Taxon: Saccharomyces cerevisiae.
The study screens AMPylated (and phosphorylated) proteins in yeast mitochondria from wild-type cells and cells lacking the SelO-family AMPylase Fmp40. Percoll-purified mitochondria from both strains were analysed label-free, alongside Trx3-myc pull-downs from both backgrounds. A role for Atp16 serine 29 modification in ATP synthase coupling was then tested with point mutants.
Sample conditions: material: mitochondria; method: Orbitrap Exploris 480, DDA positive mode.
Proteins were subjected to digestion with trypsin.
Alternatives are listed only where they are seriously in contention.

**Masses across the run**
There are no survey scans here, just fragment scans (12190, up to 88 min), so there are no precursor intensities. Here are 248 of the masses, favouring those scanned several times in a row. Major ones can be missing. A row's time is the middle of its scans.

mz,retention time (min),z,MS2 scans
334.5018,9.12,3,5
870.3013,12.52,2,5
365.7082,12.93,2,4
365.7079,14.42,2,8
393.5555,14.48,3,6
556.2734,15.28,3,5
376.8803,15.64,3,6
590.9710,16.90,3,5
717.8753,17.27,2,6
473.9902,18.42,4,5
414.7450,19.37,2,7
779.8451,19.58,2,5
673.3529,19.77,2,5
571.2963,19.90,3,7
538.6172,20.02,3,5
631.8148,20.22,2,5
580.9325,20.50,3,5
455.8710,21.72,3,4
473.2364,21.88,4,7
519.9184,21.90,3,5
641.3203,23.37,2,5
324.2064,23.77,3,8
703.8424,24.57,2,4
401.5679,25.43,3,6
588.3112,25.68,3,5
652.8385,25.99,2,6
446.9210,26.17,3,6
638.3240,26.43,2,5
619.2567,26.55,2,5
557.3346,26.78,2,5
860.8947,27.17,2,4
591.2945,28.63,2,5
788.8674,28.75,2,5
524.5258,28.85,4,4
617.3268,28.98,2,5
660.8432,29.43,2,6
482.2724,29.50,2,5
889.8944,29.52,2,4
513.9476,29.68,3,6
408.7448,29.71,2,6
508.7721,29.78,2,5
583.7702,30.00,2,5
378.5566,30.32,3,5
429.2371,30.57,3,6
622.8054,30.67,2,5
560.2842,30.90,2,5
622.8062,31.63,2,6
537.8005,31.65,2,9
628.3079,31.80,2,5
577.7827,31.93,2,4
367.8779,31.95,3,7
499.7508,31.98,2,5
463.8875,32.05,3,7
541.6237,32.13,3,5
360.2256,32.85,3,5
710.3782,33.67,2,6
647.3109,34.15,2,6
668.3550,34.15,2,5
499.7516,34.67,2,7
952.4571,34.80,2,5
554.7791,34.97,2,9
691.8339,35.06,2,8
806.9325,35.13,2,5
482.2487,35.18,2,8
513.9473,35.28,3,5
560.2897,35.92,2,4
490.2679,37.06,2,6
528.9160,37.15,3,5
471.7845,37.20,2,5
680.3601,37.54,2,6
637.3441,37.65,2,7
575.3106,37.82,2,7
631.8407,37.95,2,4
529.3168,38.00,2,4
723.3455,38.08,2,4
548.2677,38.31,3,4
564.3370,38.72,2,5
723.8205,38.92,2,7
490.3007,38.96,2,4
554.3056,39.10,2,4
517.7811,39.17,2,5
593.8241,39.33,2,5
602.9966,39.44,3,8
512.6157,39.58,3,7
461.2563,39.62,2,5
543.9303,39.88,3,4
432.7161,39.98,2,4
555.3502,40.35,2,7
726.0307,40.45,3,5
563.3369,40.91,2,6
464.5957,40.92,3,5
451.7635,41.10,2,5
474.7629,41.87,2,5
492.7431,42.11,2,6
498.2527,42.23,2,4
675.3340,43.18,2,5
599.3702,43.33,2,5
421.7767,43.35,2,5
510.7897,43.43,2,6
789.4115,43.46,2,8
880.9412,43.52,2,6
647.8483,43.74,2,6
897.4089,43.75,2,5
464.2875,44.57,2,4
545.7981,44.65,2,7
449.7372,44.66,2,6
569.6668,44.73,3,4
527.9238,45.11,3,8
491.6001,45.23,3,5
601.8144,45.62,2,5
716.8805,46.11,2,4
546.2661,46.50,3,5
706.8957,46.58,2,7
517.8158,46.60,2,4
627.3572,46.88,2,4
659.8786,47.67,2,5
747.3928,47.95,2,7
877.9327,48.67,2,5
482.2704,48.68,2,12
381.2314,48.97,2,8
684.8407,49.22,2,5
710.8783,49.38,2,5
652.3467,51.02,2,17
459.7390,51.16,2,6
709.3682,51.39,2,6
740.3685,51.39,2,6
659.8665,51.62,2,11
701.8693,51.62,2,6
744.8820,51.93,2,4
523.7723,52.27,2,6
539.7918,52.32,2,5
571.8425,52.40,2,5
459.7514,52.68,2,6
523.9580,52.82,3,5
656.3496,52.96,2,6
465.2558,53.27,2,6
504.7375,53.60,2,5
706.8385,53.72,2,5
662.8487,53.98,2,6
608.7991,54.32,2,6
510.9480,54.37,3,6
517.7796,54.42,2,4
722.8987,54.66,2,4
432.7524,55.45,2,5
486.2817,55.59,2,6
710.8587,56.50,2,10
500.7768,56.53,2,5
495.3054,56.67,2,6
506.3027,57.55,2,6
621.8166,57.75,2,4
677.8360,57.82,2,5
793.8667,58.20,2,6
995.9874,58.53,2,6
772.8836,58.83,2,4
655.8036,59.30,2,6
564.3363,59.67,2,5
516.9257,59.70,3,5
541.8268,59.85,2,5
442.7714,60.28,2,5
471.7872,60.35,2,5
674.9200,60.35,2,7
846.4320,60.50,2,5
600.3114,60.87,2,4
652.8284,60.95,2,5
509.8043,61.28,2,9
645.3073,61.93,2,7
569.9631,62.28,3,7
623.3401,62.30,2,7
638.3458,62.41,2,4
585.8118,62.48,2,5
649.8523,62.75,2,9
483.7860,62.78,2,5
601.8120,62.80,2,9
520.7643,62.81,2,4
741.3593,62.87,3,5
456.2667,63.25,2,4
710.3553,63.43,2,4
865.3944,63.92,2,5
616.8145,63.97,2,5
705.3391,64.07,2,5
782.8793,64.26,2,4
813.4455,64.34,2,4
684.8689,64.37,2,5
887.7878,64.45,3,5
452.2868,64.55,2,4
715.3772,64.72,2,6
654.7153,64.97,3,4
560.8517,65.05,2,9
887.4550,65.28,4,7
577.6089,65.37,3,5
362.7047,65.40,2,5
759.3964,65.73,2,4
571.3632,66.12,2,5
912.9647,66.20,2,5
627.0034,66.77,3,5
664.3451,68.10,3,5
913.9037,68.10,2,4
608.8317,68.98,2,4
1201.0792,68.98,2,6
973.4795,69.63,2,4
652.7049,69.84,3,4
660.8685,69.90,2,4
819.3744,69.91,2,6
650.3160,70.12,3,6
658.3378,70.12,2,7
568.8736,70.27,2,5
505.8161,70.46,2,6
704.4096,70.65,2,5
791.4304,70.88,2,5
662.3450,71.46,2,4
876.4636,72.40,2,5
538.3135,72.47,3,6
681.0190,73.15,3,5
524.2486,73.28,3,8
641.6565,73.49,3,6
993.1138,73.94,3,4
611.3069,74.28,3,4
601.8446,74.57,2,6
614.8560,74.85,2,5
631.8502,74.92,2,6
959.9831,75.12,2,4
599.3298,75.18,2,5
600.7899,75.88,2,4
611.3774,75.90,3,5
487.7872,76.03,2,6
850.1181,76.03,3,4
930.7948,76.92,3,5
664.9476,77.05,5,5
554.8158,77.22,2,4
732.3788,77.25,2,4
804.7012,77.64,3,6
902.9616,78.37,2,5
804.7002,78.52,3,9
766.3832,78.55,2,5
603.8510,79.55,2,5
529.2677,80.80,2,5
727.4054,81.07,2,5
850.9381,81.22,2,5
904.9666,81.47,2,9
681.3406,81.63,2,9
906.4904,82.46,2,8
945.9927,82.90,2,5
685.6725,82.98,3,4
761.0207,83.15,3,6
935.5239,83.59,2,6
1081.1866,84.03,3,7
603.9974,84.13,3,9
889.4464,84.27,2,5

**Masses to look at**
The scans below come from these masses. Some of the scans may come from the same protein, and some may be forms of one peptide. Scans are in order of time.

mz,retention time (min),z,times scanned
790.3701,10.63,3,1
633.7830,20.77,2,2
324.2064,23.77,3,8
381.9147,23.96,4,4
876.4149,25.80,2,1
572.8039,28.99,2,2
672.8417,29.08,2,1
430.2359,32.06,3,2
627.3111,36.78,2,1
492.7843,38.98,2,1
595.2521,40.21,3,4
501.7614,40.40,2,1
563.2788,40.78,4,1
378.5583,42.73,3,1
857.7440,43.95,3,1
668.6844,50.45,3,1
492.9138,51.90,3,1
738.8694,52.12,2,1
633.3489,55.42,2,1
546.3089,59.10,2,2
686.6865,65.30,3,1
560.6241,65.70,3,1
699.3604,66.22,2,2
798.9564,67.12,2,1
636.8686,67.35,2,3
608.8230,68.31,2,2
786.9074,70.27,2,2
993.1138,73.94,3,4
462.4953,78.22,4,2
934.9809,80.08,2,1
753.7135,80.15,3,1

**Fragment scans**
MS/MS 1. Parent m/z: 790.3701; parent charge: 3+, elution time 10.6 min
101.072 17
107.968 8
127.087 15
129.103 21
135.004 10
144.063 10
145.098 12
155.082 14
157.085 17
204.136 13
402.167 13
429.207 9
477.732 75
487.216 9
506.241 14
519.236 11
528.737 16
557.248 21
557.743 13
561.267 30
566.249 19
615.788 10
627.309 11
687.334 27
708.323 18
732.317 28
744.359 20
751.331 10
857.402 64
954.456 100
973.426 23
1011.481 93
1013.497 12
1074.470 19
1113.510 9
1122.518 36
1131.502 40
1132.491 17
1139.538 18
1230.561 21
Candidates: unknown

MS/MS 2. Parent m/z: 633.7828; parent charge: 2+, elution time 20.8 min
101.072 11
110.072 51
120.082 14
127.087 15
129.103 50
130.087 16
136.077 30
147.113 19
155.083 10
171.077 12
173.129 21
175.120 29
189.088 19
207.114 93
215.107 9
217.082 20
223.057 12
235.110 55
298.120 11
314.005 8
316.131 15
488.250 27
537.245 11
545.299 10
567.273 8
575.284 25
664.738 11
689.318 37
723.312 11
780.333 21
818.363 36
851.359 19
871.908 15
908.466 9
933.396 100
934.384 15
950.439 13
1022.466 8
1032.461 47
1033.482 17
Candidates:
* SFVDENSPTDR (confident, 99%)
Assignments: 933.40 is y8, 207.11 is a2, 235.11 is b2, 1032.46 is y9, 689.32 is y6, 818.36 is y7, 175.12 is y1, 488.25 is y4, 575.28 is y5, 217.08 is internal TD, 189.09 is internal TD-CO, 120.08 is imm(F)

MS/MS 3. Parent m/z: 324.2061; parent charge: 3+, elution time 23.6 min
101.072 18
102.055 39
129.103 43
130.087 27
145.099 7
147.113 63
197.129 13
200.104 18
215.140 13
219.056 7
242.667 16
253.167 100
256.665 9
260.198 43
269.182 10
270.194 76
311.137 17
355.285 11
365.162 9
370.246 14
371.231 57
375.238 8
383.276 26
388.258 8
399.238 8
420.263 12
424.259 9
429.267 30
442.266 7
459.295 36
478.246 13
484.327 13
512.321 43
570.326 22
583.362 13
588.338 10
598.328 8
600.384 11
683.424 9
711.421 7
Candidates:
* LRLEAQLK (confident, 99%)
Assignments: 253.17 is b2-NH3, 270.19 is b2, 147.11 is y1, 371.23 is y3-NH3, 129.10 is y1-H2O, 512.32 is b4, 260.20 is y2, 102.06 is imm(E), 459.30 is y4, 429.27 is y7 2+, 130.09 is y1-NH3, 383.28 is b3, 570.33 is y5-H2O, 200.10 is internal AQ, 101.07 is imm(Q), 370.25 is y3-H2O, 583.36 is b5, 484.33 is a4, 420.26 is y7-H2O 2+, 355.29 is a3, 588.34 is y5, 256.67 is b4 2+, 683.42 is a6, 388.26 is y3, 399.24 is internal RLE, 711.42 is b6, 442.27 is y4-NH3

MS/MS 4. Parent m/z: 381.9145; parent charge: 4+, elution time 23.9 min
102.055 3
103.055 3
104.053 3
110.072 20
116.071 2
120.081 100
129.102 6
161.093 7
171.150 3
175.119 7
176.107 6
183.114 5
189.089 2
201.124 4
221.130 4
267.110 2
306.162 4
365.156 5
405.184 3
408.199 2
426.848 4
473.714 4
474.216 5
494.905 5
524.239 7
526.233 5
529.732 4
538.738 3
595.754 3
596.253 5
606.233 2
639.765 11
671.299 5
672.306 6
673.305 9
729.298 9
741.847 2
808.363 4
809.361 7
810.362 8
Candidates:
* FTSDEHHFSMMR (probable, 90%)
Assignments: 120.08 is imm(F), 110.07 is imm(H), 175.12 is y1, 161.09 is internal TS-CO, 524.24 is y4, 671.30 is y5, 306.16 is y2, 221.13 is a2, 808.36 is y6, 102.06 is imm(E), 104.05 is imm(M), 267.11 is internal EH, 189.09 is internal TS

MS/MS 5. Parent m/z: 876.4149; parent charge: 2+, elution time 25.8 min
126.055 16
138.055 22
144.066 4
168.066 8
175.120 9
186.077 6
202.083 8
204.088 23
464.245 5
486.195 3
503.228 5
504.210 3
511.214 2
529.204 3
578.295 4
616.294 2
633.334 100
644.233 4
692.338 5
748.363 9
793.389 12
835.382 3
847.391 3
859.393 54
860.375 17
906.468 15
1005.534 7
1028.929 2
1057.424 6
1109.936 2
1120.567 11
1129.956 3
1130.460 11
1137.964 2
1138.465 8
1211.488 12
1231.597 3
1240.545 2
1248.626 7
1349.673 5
Candidates:
* SNSNTQDVLTNNGPYK (confident, 99%)
Assignments: 906.47 is y8, 793.39 is y7, 1120.57 is y10, 202.08 is b2, 1005.53 is y9, 1248.63 is y11, 692.34 is y6, 1349.67 is y12, 578.30 is y5, 1231.60 is y11-NH3, 504.21 is b5, 486.20 is b5-H2O

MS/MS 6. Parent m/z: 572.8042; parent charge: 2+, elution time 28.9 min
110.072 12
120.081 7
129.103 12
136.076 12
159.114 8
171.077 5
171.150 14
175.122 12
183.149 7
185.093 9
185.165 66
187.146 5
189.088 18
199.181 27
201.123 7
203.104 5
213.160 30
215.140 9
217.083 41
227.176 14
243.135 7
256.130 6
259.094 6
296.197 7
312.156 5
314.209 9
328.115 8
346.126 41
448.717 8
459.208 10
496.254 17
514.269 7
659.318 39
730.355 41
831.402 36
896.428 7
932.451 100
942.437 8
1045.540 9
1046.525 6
Candidates:
* VLTTAYSAYR (confident, 99%)
Assignments: 932.45 is y8, 185.17 is a2, 730.36 is y6, 659.32 is y5, 831.40 is y7, 213.16 is b2, 496.25 is y4, 136.08 is imm(Y), 175.12 is y1, 215.14 is internal LT, 314.21 is b3, 185.09 is internal TT-H2O, 1045.54 is y9, 514.27 is y9-H2O 2+, 296.20 is b3-H2O, 187.15 is internal LT-CO, 203.10 is internal TT

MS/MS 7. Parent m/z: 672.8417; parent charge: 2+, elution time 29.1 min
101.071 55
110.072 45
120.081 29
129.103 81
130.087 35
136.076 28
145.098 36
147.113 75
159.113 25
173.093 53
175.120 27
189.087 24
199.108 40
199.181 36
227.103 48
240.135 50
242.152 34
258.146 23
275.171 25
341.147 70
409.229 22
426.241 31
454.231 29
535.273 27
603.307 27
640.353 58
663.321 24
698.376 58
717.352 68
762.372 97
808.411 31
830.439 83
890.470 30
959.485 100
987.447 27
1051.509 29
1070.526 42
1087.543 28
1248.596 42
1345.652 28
Candidates:
* GSLQELNDNNLK (confident, 99%)
Assignments: 959.49 is y8, 830.44 is y7, 129.10 is y1-H2O, 147.11 is y1, 717.35 is y6, 101.07 is imm(Q), 240.14 is b3-H2O, 1070.53 is y9-NH3, 130.09 is y1-NH3, 1087.54 is y9, 603.31 is y5, 535.27 is y9-H2O 2+, 258.15 is b3

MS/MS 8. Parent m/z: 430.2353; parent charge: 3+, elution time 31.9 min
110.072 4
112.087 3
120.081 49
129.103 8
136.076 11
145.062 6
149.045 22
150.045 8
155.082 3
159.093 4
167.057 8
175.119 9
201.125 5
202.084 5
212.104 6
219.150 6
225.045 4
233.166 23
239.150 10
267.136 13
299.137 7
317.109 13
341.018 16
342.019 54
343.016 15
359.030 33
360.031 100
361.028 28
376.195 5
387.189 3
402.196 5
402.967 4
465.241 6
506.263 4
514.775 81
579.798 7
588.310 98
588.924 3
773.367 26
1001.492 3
Candidates:
* LFVRPNWSNR (confident, 99%)
Assignments: 588.31 is y9 2+, 514.78 is y8 2+, 120.08 is imm(F), 773.37 is y6, 233.17 is a2, 175.12 is y1, 579.80 is y9-NH3 2+, 465.24 is y7 2+, 212.10 is internal PN, 202.08 is internal SN, 376.20 is y3, 159.09 is imm(W), 506.26 is y8-NH3 2+, 112.09 is imm(R-NH3), 387.19 is y6 2+

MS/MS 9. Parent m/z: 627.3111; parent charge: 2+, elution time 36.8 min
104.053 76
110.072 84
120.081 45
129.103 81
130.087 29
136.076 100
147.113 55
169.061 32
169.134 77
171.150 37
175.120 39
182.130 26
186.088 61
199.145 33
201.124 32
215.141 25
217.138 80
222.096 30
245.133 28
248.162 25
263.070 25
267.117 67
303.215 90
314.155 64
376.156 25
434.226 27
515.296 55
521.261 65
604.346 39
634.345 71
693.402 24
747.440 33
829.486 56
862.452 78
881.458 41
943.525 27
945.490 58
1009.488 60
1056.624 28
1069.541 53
Candidates:
* LMM(+15.99)DIISGETK (confident, 99%)
Assignments: 129.10 is y1-H2O, 217.14 is a2, 862.45 is y8, 104.05 is imm(M), 634.35 is y6, 521.26 is y5, 1009.49 is y9, 945.49 is y9-CH4SO, 147.11 is y1, 130.09 is y1-NH3, 245.13 is b2, 434.23 is y4, 376.16 is internal M(+15.99)DI, 248.16 is y2

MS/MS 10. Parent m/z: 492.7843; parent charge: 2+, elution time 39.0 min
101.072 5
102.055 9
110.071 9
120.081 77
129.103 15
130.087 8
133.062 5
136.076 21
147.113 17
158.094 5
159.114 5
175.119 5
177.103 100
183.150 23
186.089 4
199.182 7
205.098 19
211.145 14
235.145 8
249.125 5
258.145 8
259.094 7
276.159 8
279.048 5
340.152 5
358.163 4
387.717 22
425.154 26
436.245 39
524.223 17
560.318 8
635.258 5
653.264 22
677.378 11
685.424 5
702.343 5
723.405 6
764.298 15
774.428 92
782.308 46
Candidates:
* LPPGFINAR (confident, 99%)
Assignments: 774.43 is y7, 120.08 is imm(F), 436.25 is y8 2+, 183.15 is a2, 387.72 is y7 2+, 211.15 is b2, 677.38 is y6, 175.12 is y1, 158.09 is y1-NH3, 186.09 is internal NA
Likely also present: GFEEVC(+45.99)EK/2 at m/z 493.70, with 147.11 is y1, 205.10 is b2, 276.16 is y2, 425.15 is y3, 524.22 is y4, 653.26 is y5, 782.31 is y6

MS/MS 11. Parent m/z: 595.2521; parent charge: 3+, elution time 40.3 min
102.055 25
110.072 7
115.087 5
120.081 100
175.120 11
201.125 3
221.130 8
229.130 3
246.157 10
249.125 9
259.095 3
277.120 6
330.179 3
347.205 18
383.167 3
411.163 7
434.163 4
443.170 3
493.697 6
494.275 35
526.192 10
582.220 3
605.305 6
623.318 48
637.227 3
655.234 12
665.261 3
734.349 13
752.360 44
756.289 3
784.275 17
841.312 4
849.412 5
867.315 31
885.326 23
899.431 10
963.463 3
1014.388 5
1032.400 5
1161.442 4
Candidates:
* YIYGGSESYRHM(+15.99)C(+45.99)R (possible, 60%)
* none of these (possible, 40%)
Assignments: 102.06 is imm(E), 175.12 is y1, 110.07 is imm(H), 1014.39 is y7

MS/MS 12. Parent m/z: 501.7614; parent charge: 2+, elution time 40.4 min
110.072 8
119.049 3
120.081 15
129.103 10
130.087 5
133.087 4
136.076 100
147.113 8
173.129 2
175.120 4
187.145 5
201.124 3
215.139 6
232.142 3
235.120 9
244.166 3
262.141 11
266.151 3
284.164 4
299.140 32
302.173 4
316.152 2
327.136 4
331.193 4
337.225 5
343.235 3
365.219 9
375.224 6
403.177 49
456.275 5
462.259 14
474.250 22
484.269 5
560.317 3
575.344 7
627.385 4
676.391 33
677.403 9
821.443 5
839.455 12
Candidates:
* YYTLSLDK (confident, 99%)
Assignments: 136.08 is imm(Y), 676.39 is y6, 299.14 is a2, 462.26 is y4, 839.46 is y7, 262.14 is y2, 129.10 is y1-H2O, 147.11 is y1, 575.34 is y5, 215.14 is internal TL, 375.22 is y3, 821.44 is y7-H2O, 187.15 is internal TL-CO, 130.09 is y1-NH3, 327.14 is b2, 302.17 is internal TLS, 284.16 is internal TLS-H2O, 201.12 is internal LS, 316.15 is internal SLD, 173.13 is internal LS-CO

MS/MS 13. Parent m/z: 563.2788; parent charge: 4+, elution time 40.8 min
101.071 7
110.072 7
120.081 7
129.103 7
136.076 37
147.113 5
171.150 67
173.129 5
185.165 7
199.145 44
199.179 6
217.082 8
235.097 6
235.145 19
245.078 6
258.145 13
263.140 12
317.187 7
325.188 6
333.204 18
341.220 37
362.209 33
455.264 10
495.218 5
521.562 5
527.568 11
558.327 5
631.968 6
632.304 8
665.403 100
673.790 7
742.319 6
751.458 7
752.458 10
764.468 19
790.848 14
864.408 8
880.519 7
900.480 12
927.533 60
Candidates:
* SGLVLSLPHGYDGQGPEHSSGR (possible, 60%)
* none of these (possible, 40%)
Assignments: 136.08 is imm(Y), 790.85 is y15 2+, 258.15 is b3, 527.57 is y15 3+, 632.30 is y18 3+ isotope, 673.79 is y13 2+, 101.07 is imm(Q), 110.07 is imm(H), 742.32 is y14 2+, 631.97 is y18 3+, 495.22 is y14 3+
Likely also present: VVYVPINPPK/2 at m/z 563.34, with 147.11 is y1, 199.15 is b2, 341.22 is y3, 362.21 is b3, 455.26 is y4, 558.33 is b5, 665.40 is y6, 764.47 is y7, 927.53 is y8

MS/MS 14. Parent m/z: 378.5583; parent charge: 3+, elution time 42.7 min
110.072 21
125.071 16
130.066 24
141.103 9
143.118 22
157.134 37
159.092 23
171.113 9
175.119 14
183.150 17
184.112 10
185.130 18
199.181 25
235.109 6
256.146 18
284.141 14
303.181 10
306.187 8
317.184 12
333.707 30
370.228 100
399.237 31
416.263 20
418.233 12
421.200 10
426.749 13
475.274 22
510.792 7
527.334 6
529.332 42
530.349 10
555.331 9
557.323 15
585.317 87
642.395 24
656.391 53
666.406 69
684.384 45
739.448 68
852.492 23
Candidates:
* IAPWHLIQR (confident, 99%)
Assignments: 666.41 is y5, 157.13 is a2, 399.24 is y3-NH3, 333.71 is y5 2+, 852.49 is y6, 159.09 is imm(W), 475.27 is y7 2+, 110.07 is imm(H), 416.26 is y3, 185.13 is b2, 175.12 is y1, 426.75 is y6 2+, 418.23 is y6-NH3 2+, 317.18 is y7 3+, 421.20 is internal PWH, 303.18 is y2, 510.79 is y8 2+

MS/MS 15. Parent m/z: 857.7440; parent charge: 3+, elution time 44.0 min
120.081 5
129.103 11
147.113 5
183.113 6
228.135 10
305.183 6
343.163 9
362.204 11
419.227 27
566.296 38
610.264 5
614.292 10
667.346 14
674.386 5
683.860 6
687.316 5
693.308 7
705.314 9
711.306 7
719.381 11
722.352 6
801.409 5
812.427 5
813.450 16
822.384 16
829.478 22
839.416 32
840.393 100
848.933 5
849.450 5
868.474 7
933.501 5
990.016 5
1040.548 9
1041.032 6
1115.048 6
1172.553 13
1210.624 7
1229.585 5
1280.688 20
Candidates:
* LNDC(+45.99)TNEAQQKPLETLIHENSK (probable, 90%)
Assignments: 1280.69 is y11, 1172.55 is y20 2+, 129.10 is y1-H2O, 614.29 is y5, 228.14 is b2, 343.16 is b3, 1040.55 is y18 2+, 868.47 is y15 2+, 1115.05 is y19 2+, 1229.59 is y21 2+, 147.11 is y1, 990.02 is y17 2+

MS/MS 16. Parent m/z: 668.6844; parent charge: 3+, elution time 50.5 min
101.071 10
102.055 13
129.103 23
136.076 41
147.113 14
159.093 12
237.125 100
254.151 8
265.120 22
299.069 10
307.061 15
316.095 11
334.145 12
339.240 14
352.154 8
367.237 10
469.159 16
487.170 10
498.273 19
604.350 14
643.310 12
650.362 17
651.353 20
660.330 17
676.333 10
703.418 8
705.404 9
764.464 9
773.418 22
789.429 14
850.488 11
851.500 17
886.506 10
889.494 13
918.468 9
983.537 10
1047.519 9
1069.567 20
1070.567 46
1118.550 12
Candidates:
* KFSQNAIEEALIQQEQK (confident, 99%)
Assignments: 237.13 is b4-H2O 2+, 129.10 is y1-H2O, 773.42 is y6, 1069.57 is y9-NH3, 660.33 is y5, 147.11 is y1, 789.43 is b7, 102.06 is imm(E), 643.31 is y5-NH3, 1118.55 is b10, 676.33 is b6, 886.51 is y7, 101.07 is imm(Q), 918.47 is b8, 1047.52 is b9

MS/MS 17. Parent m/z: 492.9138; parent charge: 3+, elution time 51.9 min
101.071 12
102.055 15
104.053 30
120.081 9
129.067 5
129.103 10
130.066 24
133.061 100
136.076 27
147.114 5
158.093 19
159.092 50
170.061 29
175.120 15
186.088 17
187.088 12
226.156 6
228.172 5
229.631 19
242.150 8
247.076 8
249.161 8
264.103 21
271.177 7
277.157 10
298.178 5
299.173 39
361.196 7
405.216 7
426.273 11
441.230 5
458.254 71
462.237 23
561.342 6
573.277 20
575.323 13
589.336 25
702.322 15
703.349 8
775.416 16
Candidates:
* KPSIYWEDPWR (confident, 99%)
Assignments: 458.25 is y3, 159.09 is imm(W), 136.08 is imm(Y), 589.34 is b5, 573.28 is y4, 229.63 is y3 2+, 158.09 is y1-NH3, 775.42 is b6, 102.06 is imm(E), 175.12 is y1, 702.32 is y5, 426.27 is b4, 277.16 is internal IY, 249.16 is internal IY-CO, 361.20 is y2, 226.16 is b2, 561.34 is a5, 298.18 is internal PSI, 441.23 is y3-NH3

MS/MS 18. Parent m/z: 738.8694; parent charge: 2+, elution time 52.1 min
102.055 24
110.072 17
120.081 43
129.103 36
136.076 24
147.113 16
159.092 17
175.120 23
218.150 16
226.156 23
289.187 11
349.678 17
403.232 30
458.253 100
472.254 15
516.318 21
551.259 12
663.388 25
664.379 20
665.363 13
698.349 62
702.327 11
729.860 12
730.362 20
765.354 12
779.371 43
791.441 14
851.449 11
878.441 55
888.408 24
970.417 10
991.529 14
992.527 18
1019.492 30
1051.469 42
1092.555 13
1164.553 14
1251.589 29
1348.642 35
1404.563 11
The same neutral mass as scan 17, at another charge and at about the same time. Recurring here: scan 17's b2, y1, y3 and y5.
Candidates:
* KPSIYWEDPWR (confident, 99%)
Assignments: 458.25 is y3, 1051.47 is y7, 1348.64 is y10, 1019.49 is b8, 1251.59 is y9, 102.06 is imm(E), 136.08 is imm(Y), 888.41 is y6, 175.12 is y1, 226.16 is b2, 730.36 is precursor-NH3 2+, 159.09 is imm(W), 1164.55 is y8, 729.86 is precursor-H2O 2+, 702.33 is y5

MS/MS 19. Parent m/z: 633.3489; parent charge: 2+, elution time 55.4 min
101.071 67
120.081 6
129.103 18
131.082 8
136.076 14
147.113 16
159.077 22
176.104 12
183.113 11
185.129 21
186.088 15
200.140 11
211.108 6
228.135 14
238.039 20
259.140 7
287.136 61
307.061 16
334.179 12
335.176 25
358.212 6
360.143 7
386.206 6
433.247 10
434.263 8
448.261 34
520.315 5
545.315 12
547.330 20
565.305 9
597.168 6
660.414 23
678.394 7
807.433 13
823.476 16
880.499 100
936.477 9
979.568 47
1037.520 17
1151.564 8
Candidates:
* TGQVGYLVLGMK (confident, 99%)
Assignments: 880.50 is y8, 101.07 is imm(Q), 287.14 is b3, 979.57 is y9, 448.26 is y4, 335.18 is y3, 660.41 is y6, 159.08 is b2, 547.33 is y5, 129.10 is y1-H2O, 147.11 is y1, 823.48 is y7, 186.09 is internal GQ, 228.14 is internal QV, 136.08 is imm(Y), 334.18 is internal GYL, 200.14 is internal QV-CO, 433.25 is internal VGYL, 131.08 is a2, 259.14 is a3, 358.21 is a4, 386.21 is b4

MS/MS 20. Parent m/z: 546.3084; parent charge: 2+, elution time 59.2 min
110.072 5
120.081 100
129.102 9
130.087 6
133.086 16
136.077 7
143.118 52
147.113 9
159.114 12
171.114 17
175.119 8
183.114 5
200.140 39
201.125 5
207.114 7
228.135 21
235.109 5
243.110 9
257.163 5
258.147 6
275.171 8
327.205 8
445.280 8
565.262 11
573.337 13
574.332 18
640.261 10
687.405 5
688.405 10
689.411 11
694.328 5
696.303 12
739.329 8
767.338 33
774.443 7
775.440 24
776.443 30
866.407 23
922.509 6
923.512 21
Candidates:
* GLFSIEGLQK (confident, 99%)
Assignments: 120.08 is imm(F), 143.12 is a2, 171.11 is b2, 129.10 is y1-H2O, 147.11 is y1, 445.28 is y4, 275.17 is y2, 774.44 is y7, 130.09 is y1-NH3, 258.15 is y2-NH3, 687.41 is y6, 257.16 is y2-H2O

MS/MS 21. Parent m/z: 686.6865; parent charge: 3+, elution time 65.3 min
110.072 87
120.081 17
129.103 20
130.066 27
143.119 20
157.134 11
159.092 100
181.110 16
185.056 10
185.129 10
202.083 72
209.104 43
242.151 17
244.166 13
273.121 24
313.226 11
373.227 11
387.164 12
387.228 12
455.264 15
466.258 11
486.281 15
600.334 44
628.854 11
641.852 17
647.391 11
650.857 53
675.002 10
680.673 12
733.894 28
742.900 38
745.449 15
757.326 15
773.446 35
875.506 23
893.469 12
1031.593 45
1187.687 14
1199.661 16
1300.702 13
Candidates:
* GLWYSHMGWMLLKPNPK (possible, 60%)
* none of these (possible, 40%)
Assignments: 159.09 is imm(W), 110.07 is imm(H), 143.12 is a2, 129.10 is y1-H2O, 455.26 is y4, 244.17 is y2, 680.67 is precursor-H2O 3+

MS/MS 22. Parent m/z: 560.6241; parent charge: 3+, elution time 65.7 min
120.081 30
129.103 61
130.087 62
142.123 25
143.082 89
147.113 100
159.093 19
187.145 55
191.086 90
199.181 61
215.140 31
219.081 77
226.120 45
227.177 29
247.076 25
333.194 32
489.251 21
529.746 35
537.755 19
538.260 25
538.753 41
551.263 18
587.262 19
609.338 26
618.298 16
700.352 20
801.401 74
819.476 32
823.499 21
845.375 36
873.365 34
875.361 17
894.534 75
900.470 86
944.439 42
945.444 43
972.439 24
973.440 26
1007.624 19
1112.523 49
Candidates:
* ITPQKPFWFSDWK (probable, 90%)
Assignments: 147.11 is y1, 130.09 is y1-NH3, 129.10 is y1-H2O, 187.15 is a2, 1112.52 is y8, 333.19 is y2, 215.14 is b2, 120.08 is imm(F), 159.09 is imm(W)

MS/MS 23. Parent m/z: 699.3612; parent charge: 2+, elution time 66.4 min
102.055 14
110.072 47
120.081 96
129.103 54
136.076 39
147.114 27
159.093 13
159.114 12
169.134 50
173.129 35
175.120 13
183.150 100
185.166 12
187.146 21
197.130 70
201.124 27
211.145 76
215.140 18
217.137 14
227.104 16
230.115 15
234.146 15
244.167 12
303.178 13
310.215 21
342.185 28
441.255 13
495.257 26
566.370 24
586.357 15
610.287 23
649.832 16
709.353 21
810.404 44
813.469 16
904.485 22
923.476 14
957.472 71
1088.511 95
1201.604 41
Candidates:
* VPIMFTVDNFSK (confident, 99%)
Assignments: 183.15 is internal PI-CO, 120.08 is imm(F), 1088.51 is y9, 211.15 is internal PI, 957.47 is y8, 197.13 is b2, 129.10 is y1-H2O, 169.13 is a2, 810.40 is y7, 1201.60 is y10, 173.13 is internal TV-CO, 342.19 is internal PIM, 201.12 is internal TV, 147.11 is y1, 495.26 is y4, 610.29 is y5, 709.35 is y6, 310.22 is b3, 649.83 is y11 2+, 234.15 is y2, 441.26 is b4

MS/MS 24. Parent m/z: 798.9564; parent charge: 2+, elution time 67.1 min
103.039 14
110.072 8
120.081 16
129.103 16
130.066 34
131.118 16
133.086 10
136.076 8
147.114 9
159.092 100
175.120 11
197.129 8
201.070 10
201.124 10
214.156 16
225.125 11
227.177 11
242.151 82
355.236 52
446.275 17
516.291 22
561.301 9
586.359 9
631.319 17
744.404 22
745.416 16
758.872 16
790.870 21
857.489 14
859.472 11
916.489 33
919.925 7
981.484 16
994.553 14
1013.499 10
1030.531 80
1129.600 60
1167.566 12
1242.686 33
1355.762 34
Candidates:
* LQLLVNGNAIDALSR (confident, 99%)
Assignments: 242.15 is b2, 1030.53 is y10, 1129.60 is y11, 355.24 is b3, 1355.76 is y13, 916.49 is y9, 1242.69 is y12, 446.28 is y4, 214.16 is a2, 745.42 is y7, 175.12 is y1, 225.13 is b2-NH3, 859.47 is y8, 227.18 is internal LL, 201.12 is internal LS, 1013.50 is y10-NH3, 561.30 is y5

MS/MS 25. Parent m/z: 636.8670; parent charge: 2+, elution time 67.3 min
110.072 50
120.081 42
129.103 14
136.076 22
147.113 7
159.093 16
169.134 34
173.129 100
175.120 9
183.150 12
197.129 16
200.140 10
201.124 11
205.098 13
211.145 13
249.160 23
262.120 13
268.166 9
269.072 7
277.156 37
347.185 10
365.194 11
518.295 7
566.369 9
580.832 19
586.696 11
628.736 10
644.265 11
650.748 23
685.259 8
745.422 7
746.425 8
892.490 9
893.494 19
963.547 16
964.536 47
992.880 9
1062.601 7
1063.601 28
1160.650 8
Candidates:
* LPVAFNIITER (probable, 90%)
Assignments: 120.08 is imm(F), 211.15 is b2, 183.15 is a2, 892.49 is y7, 175.12 is y1, 1062.60 is y9, 745.42 is y6, 518.30 is y4

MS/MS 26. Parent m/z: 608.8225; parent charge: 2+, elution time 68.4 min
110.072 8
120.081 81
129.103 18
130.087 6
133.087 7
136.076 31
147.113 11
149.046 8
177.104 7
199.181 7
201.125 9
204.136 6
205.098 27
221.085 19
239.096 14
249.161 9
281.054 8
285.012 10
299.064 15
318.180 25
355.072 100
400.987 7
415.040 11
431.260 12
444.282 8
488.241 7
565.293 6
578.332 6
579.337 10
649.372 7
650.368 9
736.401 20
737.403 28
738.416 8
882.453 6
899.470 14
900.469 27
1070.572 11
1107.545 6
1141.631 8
Candidates:
* FGLYSAFLNGK (confident, 99%)
Assignments: 120.08 is imm(F), 136.08 is imm(Y), 205.10 is b2, 318.18 is b3, 736.40 is y7, 129.10 is y1-H2O, 899.47 is b8, 431.26 is y4, 147.11 is y1, 649.37 is y6, 177.10 is a2, 578.33 is y5, 130.09 is y1-NH3, 204.14 is y2

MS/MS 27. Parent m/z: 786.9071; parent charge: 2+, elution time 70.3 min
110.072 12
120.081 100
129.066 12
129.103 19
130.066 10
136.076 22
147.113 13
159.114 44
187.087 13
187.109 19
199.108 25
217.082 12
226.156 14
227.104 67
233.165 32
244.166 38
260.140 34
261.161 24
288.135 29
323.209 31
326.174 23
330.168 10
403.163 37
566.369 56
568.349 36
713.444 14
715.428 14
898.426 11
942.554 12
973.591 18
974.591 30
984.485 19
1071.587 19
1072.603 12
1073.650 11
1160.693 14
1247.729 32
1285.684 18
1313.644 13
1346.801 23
Candidates:
* TWDVEVQFPNLPK (confident, 99%)
Assignments: 120.08 is imm(F), 244.17 is y2, 403.16 is b3, 568.35 is y5, 260.14 is a2, 288.14 is b2, 1071.59 is y9, 129.10 is y1-H2O, 1285.68 is y11, 226.16 is y2-H2O, 147.11 is y1, 942.55 is y8

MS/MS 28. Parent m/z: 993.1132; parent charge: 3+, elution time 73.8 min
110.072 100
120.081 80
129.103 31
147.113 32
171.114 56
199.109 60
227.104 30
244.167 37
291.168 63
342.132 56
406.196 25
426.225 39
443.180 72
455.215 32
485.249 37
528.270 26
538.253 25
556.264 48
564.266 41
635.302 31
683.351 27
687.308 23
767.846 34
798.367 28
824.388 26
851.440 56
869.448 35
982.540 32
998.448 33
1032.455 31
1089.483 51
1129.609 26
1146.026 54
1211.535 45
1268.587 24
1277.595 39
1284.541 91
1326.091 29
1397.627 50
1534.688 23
Candidates:
* TPEDLMLNWDDLHLGNDAEYASADGSK (confident, 99%)
Assignments: 110.07 is imm(H), 1284.54 is y13, 443.18 is b4, 291.17 is y3, 199.11 is b2, 342.13 is internal PED, 171.11 is a2, 1146.03 is y21 2+, 1089.48 is y20 2+, 1397.63 is y14, 556.26 is b5, 1211.54 is y22 2+, 564.27 is y6, 767.85 is y15 2+, 998.45 is y10, 147.11 is y1, 455.22 is internal PEDL, 635.30 is y7, 1032.46 is y19 2+, 129.10 is y1-H2O, 227.10 is internal PE, 798.37 is y8, 528.27 is a5, 824.39 is y16 2+, 538.25 is b5-H2O, 406.20 is y4, 687.31 is b6, 1534.69 is y15

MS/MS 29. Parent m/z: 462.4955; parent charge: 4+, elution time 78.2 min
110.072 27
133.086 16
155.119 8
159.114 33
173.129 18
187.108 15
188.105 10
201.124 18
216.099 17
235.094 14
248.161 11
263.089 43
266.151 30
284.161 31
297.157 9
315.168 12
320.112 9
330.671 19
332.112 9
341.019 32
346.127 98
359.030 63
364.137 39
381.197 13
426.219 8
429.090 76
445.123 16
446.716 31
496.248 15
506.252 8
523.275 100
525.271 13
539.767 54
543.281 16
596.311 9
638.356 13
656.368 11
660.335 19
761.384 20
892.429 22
Candidates:
* NTVLDLLSVMTHPHNR (confident, 99%)
Assignments: 523.28 is y4, 539.77 is y9 2+, 159.11 is internal SV-CO, 446.72 is y7 2+, 110.07 is imm(H), 892.43 is y7, 761.38 is y6, 660.34 is y5, 330.67 is y5 2+, 201.12 is internal TV, 173.13 is internal TV-CO, 216.10 is b2, 543.28 is b5, 496.25 is y8 2+, 187.11 is internal SV, 638.36 is b6-H2O, 525.27 is b5-H2O, 381.20 is y6 2+, 315.17 is b3, 656.37 is b6, 188.11 is a2, 596.31 is y10 2+, 297.16 is b3-H2O, 426.22 is y3, 506.25 is y4-NH3

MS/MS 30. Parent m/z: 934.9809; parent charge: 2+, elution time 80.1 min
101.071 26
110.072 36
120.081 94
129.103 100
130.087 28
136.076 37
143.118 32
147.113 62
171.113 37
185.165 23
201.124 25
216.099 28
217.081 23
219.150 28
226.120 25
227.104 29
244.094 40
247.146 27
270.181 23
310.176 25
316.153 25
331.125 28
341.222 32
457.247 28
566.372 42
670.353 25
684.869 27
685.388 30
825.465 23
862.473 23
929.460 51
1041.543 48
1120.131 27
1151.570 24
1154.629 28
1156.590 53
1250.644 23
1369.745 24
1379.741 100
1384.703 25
Candidates:
* GLVSQDINIMQNVFYK (confident, 99%)
Assignments: 129.10 is y1-H2O, 120.08 is imm(F), 147.11 is y1, 1156.59 is y9, 929.46 is y7, 171.11 is b2, 136.08 is imm(Y), 341.22 is internal INI, 143.12 is a2, 130.09 is y1-NH3, 457.25 is y3, 331.13 is internal SQD, 101.07 is imm(Q), 670.35 is y5, 1384.70 is y11, 310.18 is y2, 270.18 is b3

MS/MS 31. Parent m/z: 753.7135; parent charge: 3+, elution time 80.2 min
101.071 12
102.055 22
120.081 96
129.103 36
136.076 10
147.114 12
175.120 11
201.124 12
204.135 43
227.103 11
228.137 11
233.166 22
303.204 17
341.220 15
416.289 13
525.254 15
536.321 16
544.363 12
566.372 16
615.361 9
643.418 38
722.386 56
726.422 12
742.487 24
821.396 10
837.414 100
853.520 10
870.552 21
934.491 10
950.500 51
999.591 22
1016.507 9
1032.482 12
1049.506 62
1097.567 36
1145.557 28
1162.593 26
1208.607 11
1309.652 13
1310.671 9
Candidates:
* GNSPHLTNLDIFIDGEFLTR (probable, 90%)
Assignments: 837.41 is y7, 120.08 is imm(F), 1049.51 is b10, 722.39 is y6, 950.50 is y8, 1097.57 is y9, 1145.56 is b11-NH3, 1162.59 is b11, 102.06 is imm(E), 536.32 is y4, 525.25 is b10 2+, 1309.65 is b12, 1032.48 is b10-NH3, 175.12 is y1, 228.14 is internal NL, 821.40 is b8

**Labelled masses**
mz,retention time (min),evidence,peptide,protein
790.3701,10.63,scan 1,unknown,-
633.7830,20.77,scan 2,SFVDENSPTDR,MNR2
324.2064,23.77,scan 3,LRLEAQLK,MRP2
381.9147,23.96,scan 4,FTSDEHHFSMMR,CHO1
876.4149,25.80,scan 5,SNSNTQDVLTNNGPYK,MDV1
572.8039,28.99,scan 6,VLTTAYSAYR,RSM23
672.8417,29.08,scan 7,GSLQELNDNNLK,SEC8
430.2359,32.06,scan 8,LFVRPNWSNR,MHR1
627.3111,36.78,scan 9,LMM(+15.99)DIISGETK,RSM23
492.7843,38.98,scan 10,LPPGFINAR,MRP2
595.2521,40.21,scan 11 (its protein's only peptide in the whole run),YIYGGSESYRHM(+15.99)C(+45.99)R (uncertain),"KRE2, if the peptide is right (rests on one peptide)"
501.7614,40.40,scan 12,YYTLSLDK,YPP1
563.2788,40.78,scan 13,SGLVLSLPHGYDGQGPEHSSGR (uncertain),"KGD1, if the peptide is right"
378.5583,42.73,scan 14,IAPWHLIQR,MNR2
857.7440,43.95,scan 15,LNDC(+45.99)TNEAQQKPLETLIHENSK,MRP1
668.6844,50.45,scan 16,KFSQNAIEEALIQQEQK,OLE1
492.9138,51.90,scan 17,KPSIYWEDPWR,MHR1
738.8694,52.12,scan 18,KPSIYWEDPWR,MHR1
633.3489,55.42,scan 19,TGQVGYLVLGMK,GUF1
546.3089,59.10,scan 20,GLFSIEGLQK,MRP1
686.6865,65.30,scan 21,GLWYSHMGWMLLKPNPK (uncertain),"OLE1, if the peptide is right"
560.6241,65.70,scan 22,ITPQKPFWFSDWK,IBA57
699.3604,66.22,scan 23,VPIMFTVDNFSK,RSM23
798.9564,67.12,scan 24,LQLLVNGNAIDALSR,GUF1
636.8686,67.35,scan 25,LPVAFNIITER,SEC8
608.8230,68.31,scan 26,FGLYSAFLNGK,IBA57
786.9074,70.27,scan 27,TWDVEVQFPNLPK,IBA57
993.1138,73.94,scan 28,TPEDLMLNWDDLHLGNDAEYASADGSK,MPM1
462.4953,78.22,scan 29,NTVLDLLSVMTHPHNR,RSM23
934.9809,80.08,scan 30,GLVSQDINIMQNVFYK,YPP1
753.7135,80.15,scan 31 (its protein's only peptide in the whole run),GNSPHLTNLDIFIDGEFLTR,POS5 (rests on one peptide)

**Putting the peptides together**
- Scans 2 and 14: 2 peptides of Manganese resistance protein MNR2 (MNR2, P35724). These scans cover residues 169-179 and 357-365 of its 969 residues.
- Scans 3 and 10: 2 peptides of Small ribosomal subunit protein uS14m (MRP2, P10663). These scans cover residues 12-20 and 54-61 of its 115 residues.
- Scans 6, 9, 23 and 29: 4 peptides of Small ribosomal subunit protein mS29 (RSM23, Q01163). These scans cover residues 253-268, 285-306 and 323-333 of its 450 residues.
- Scans 7 and 25: 2 peptides of Exocyst complex component SEC8 (SEC8, P32855). These scans cover residues 140-151 and 339-349 of its 1065 residues.
- Scans 8, 17 and 18: 2 peptides of Large ribosomal subunit protein mL67 (MHR1, Q06630). These scans cover residues 53-62 and 160-170 of its 226 residues.
- Scans 12 and 30: 2 peptides of Cargo-transport protein YPP1 (YPP1, P46951). These scans cover residues 155-170 and 727-734 of its 817 residues.
- Scans 15 and 20: 2 peptides of Small ribosomal subunit protein mS43 (MRP1, P10662). These scans cover residues 30-39 and 52-73 of its 321 residues.
- Scans 19 and 24: 2 peptides of Translation factor GUF1, mitochondrial (GUF1, P46943). These scans cover residues 296-307 and 534-548 of its 645 residues.
- Scans 22, 26 and 27: 3 peptides of Iron-sulfur cluster assembly factor IBA57, mitochondrial (IBA57, P47158). These scans cover residues 133-143, 206-218 and 478-490 of its 497 residues.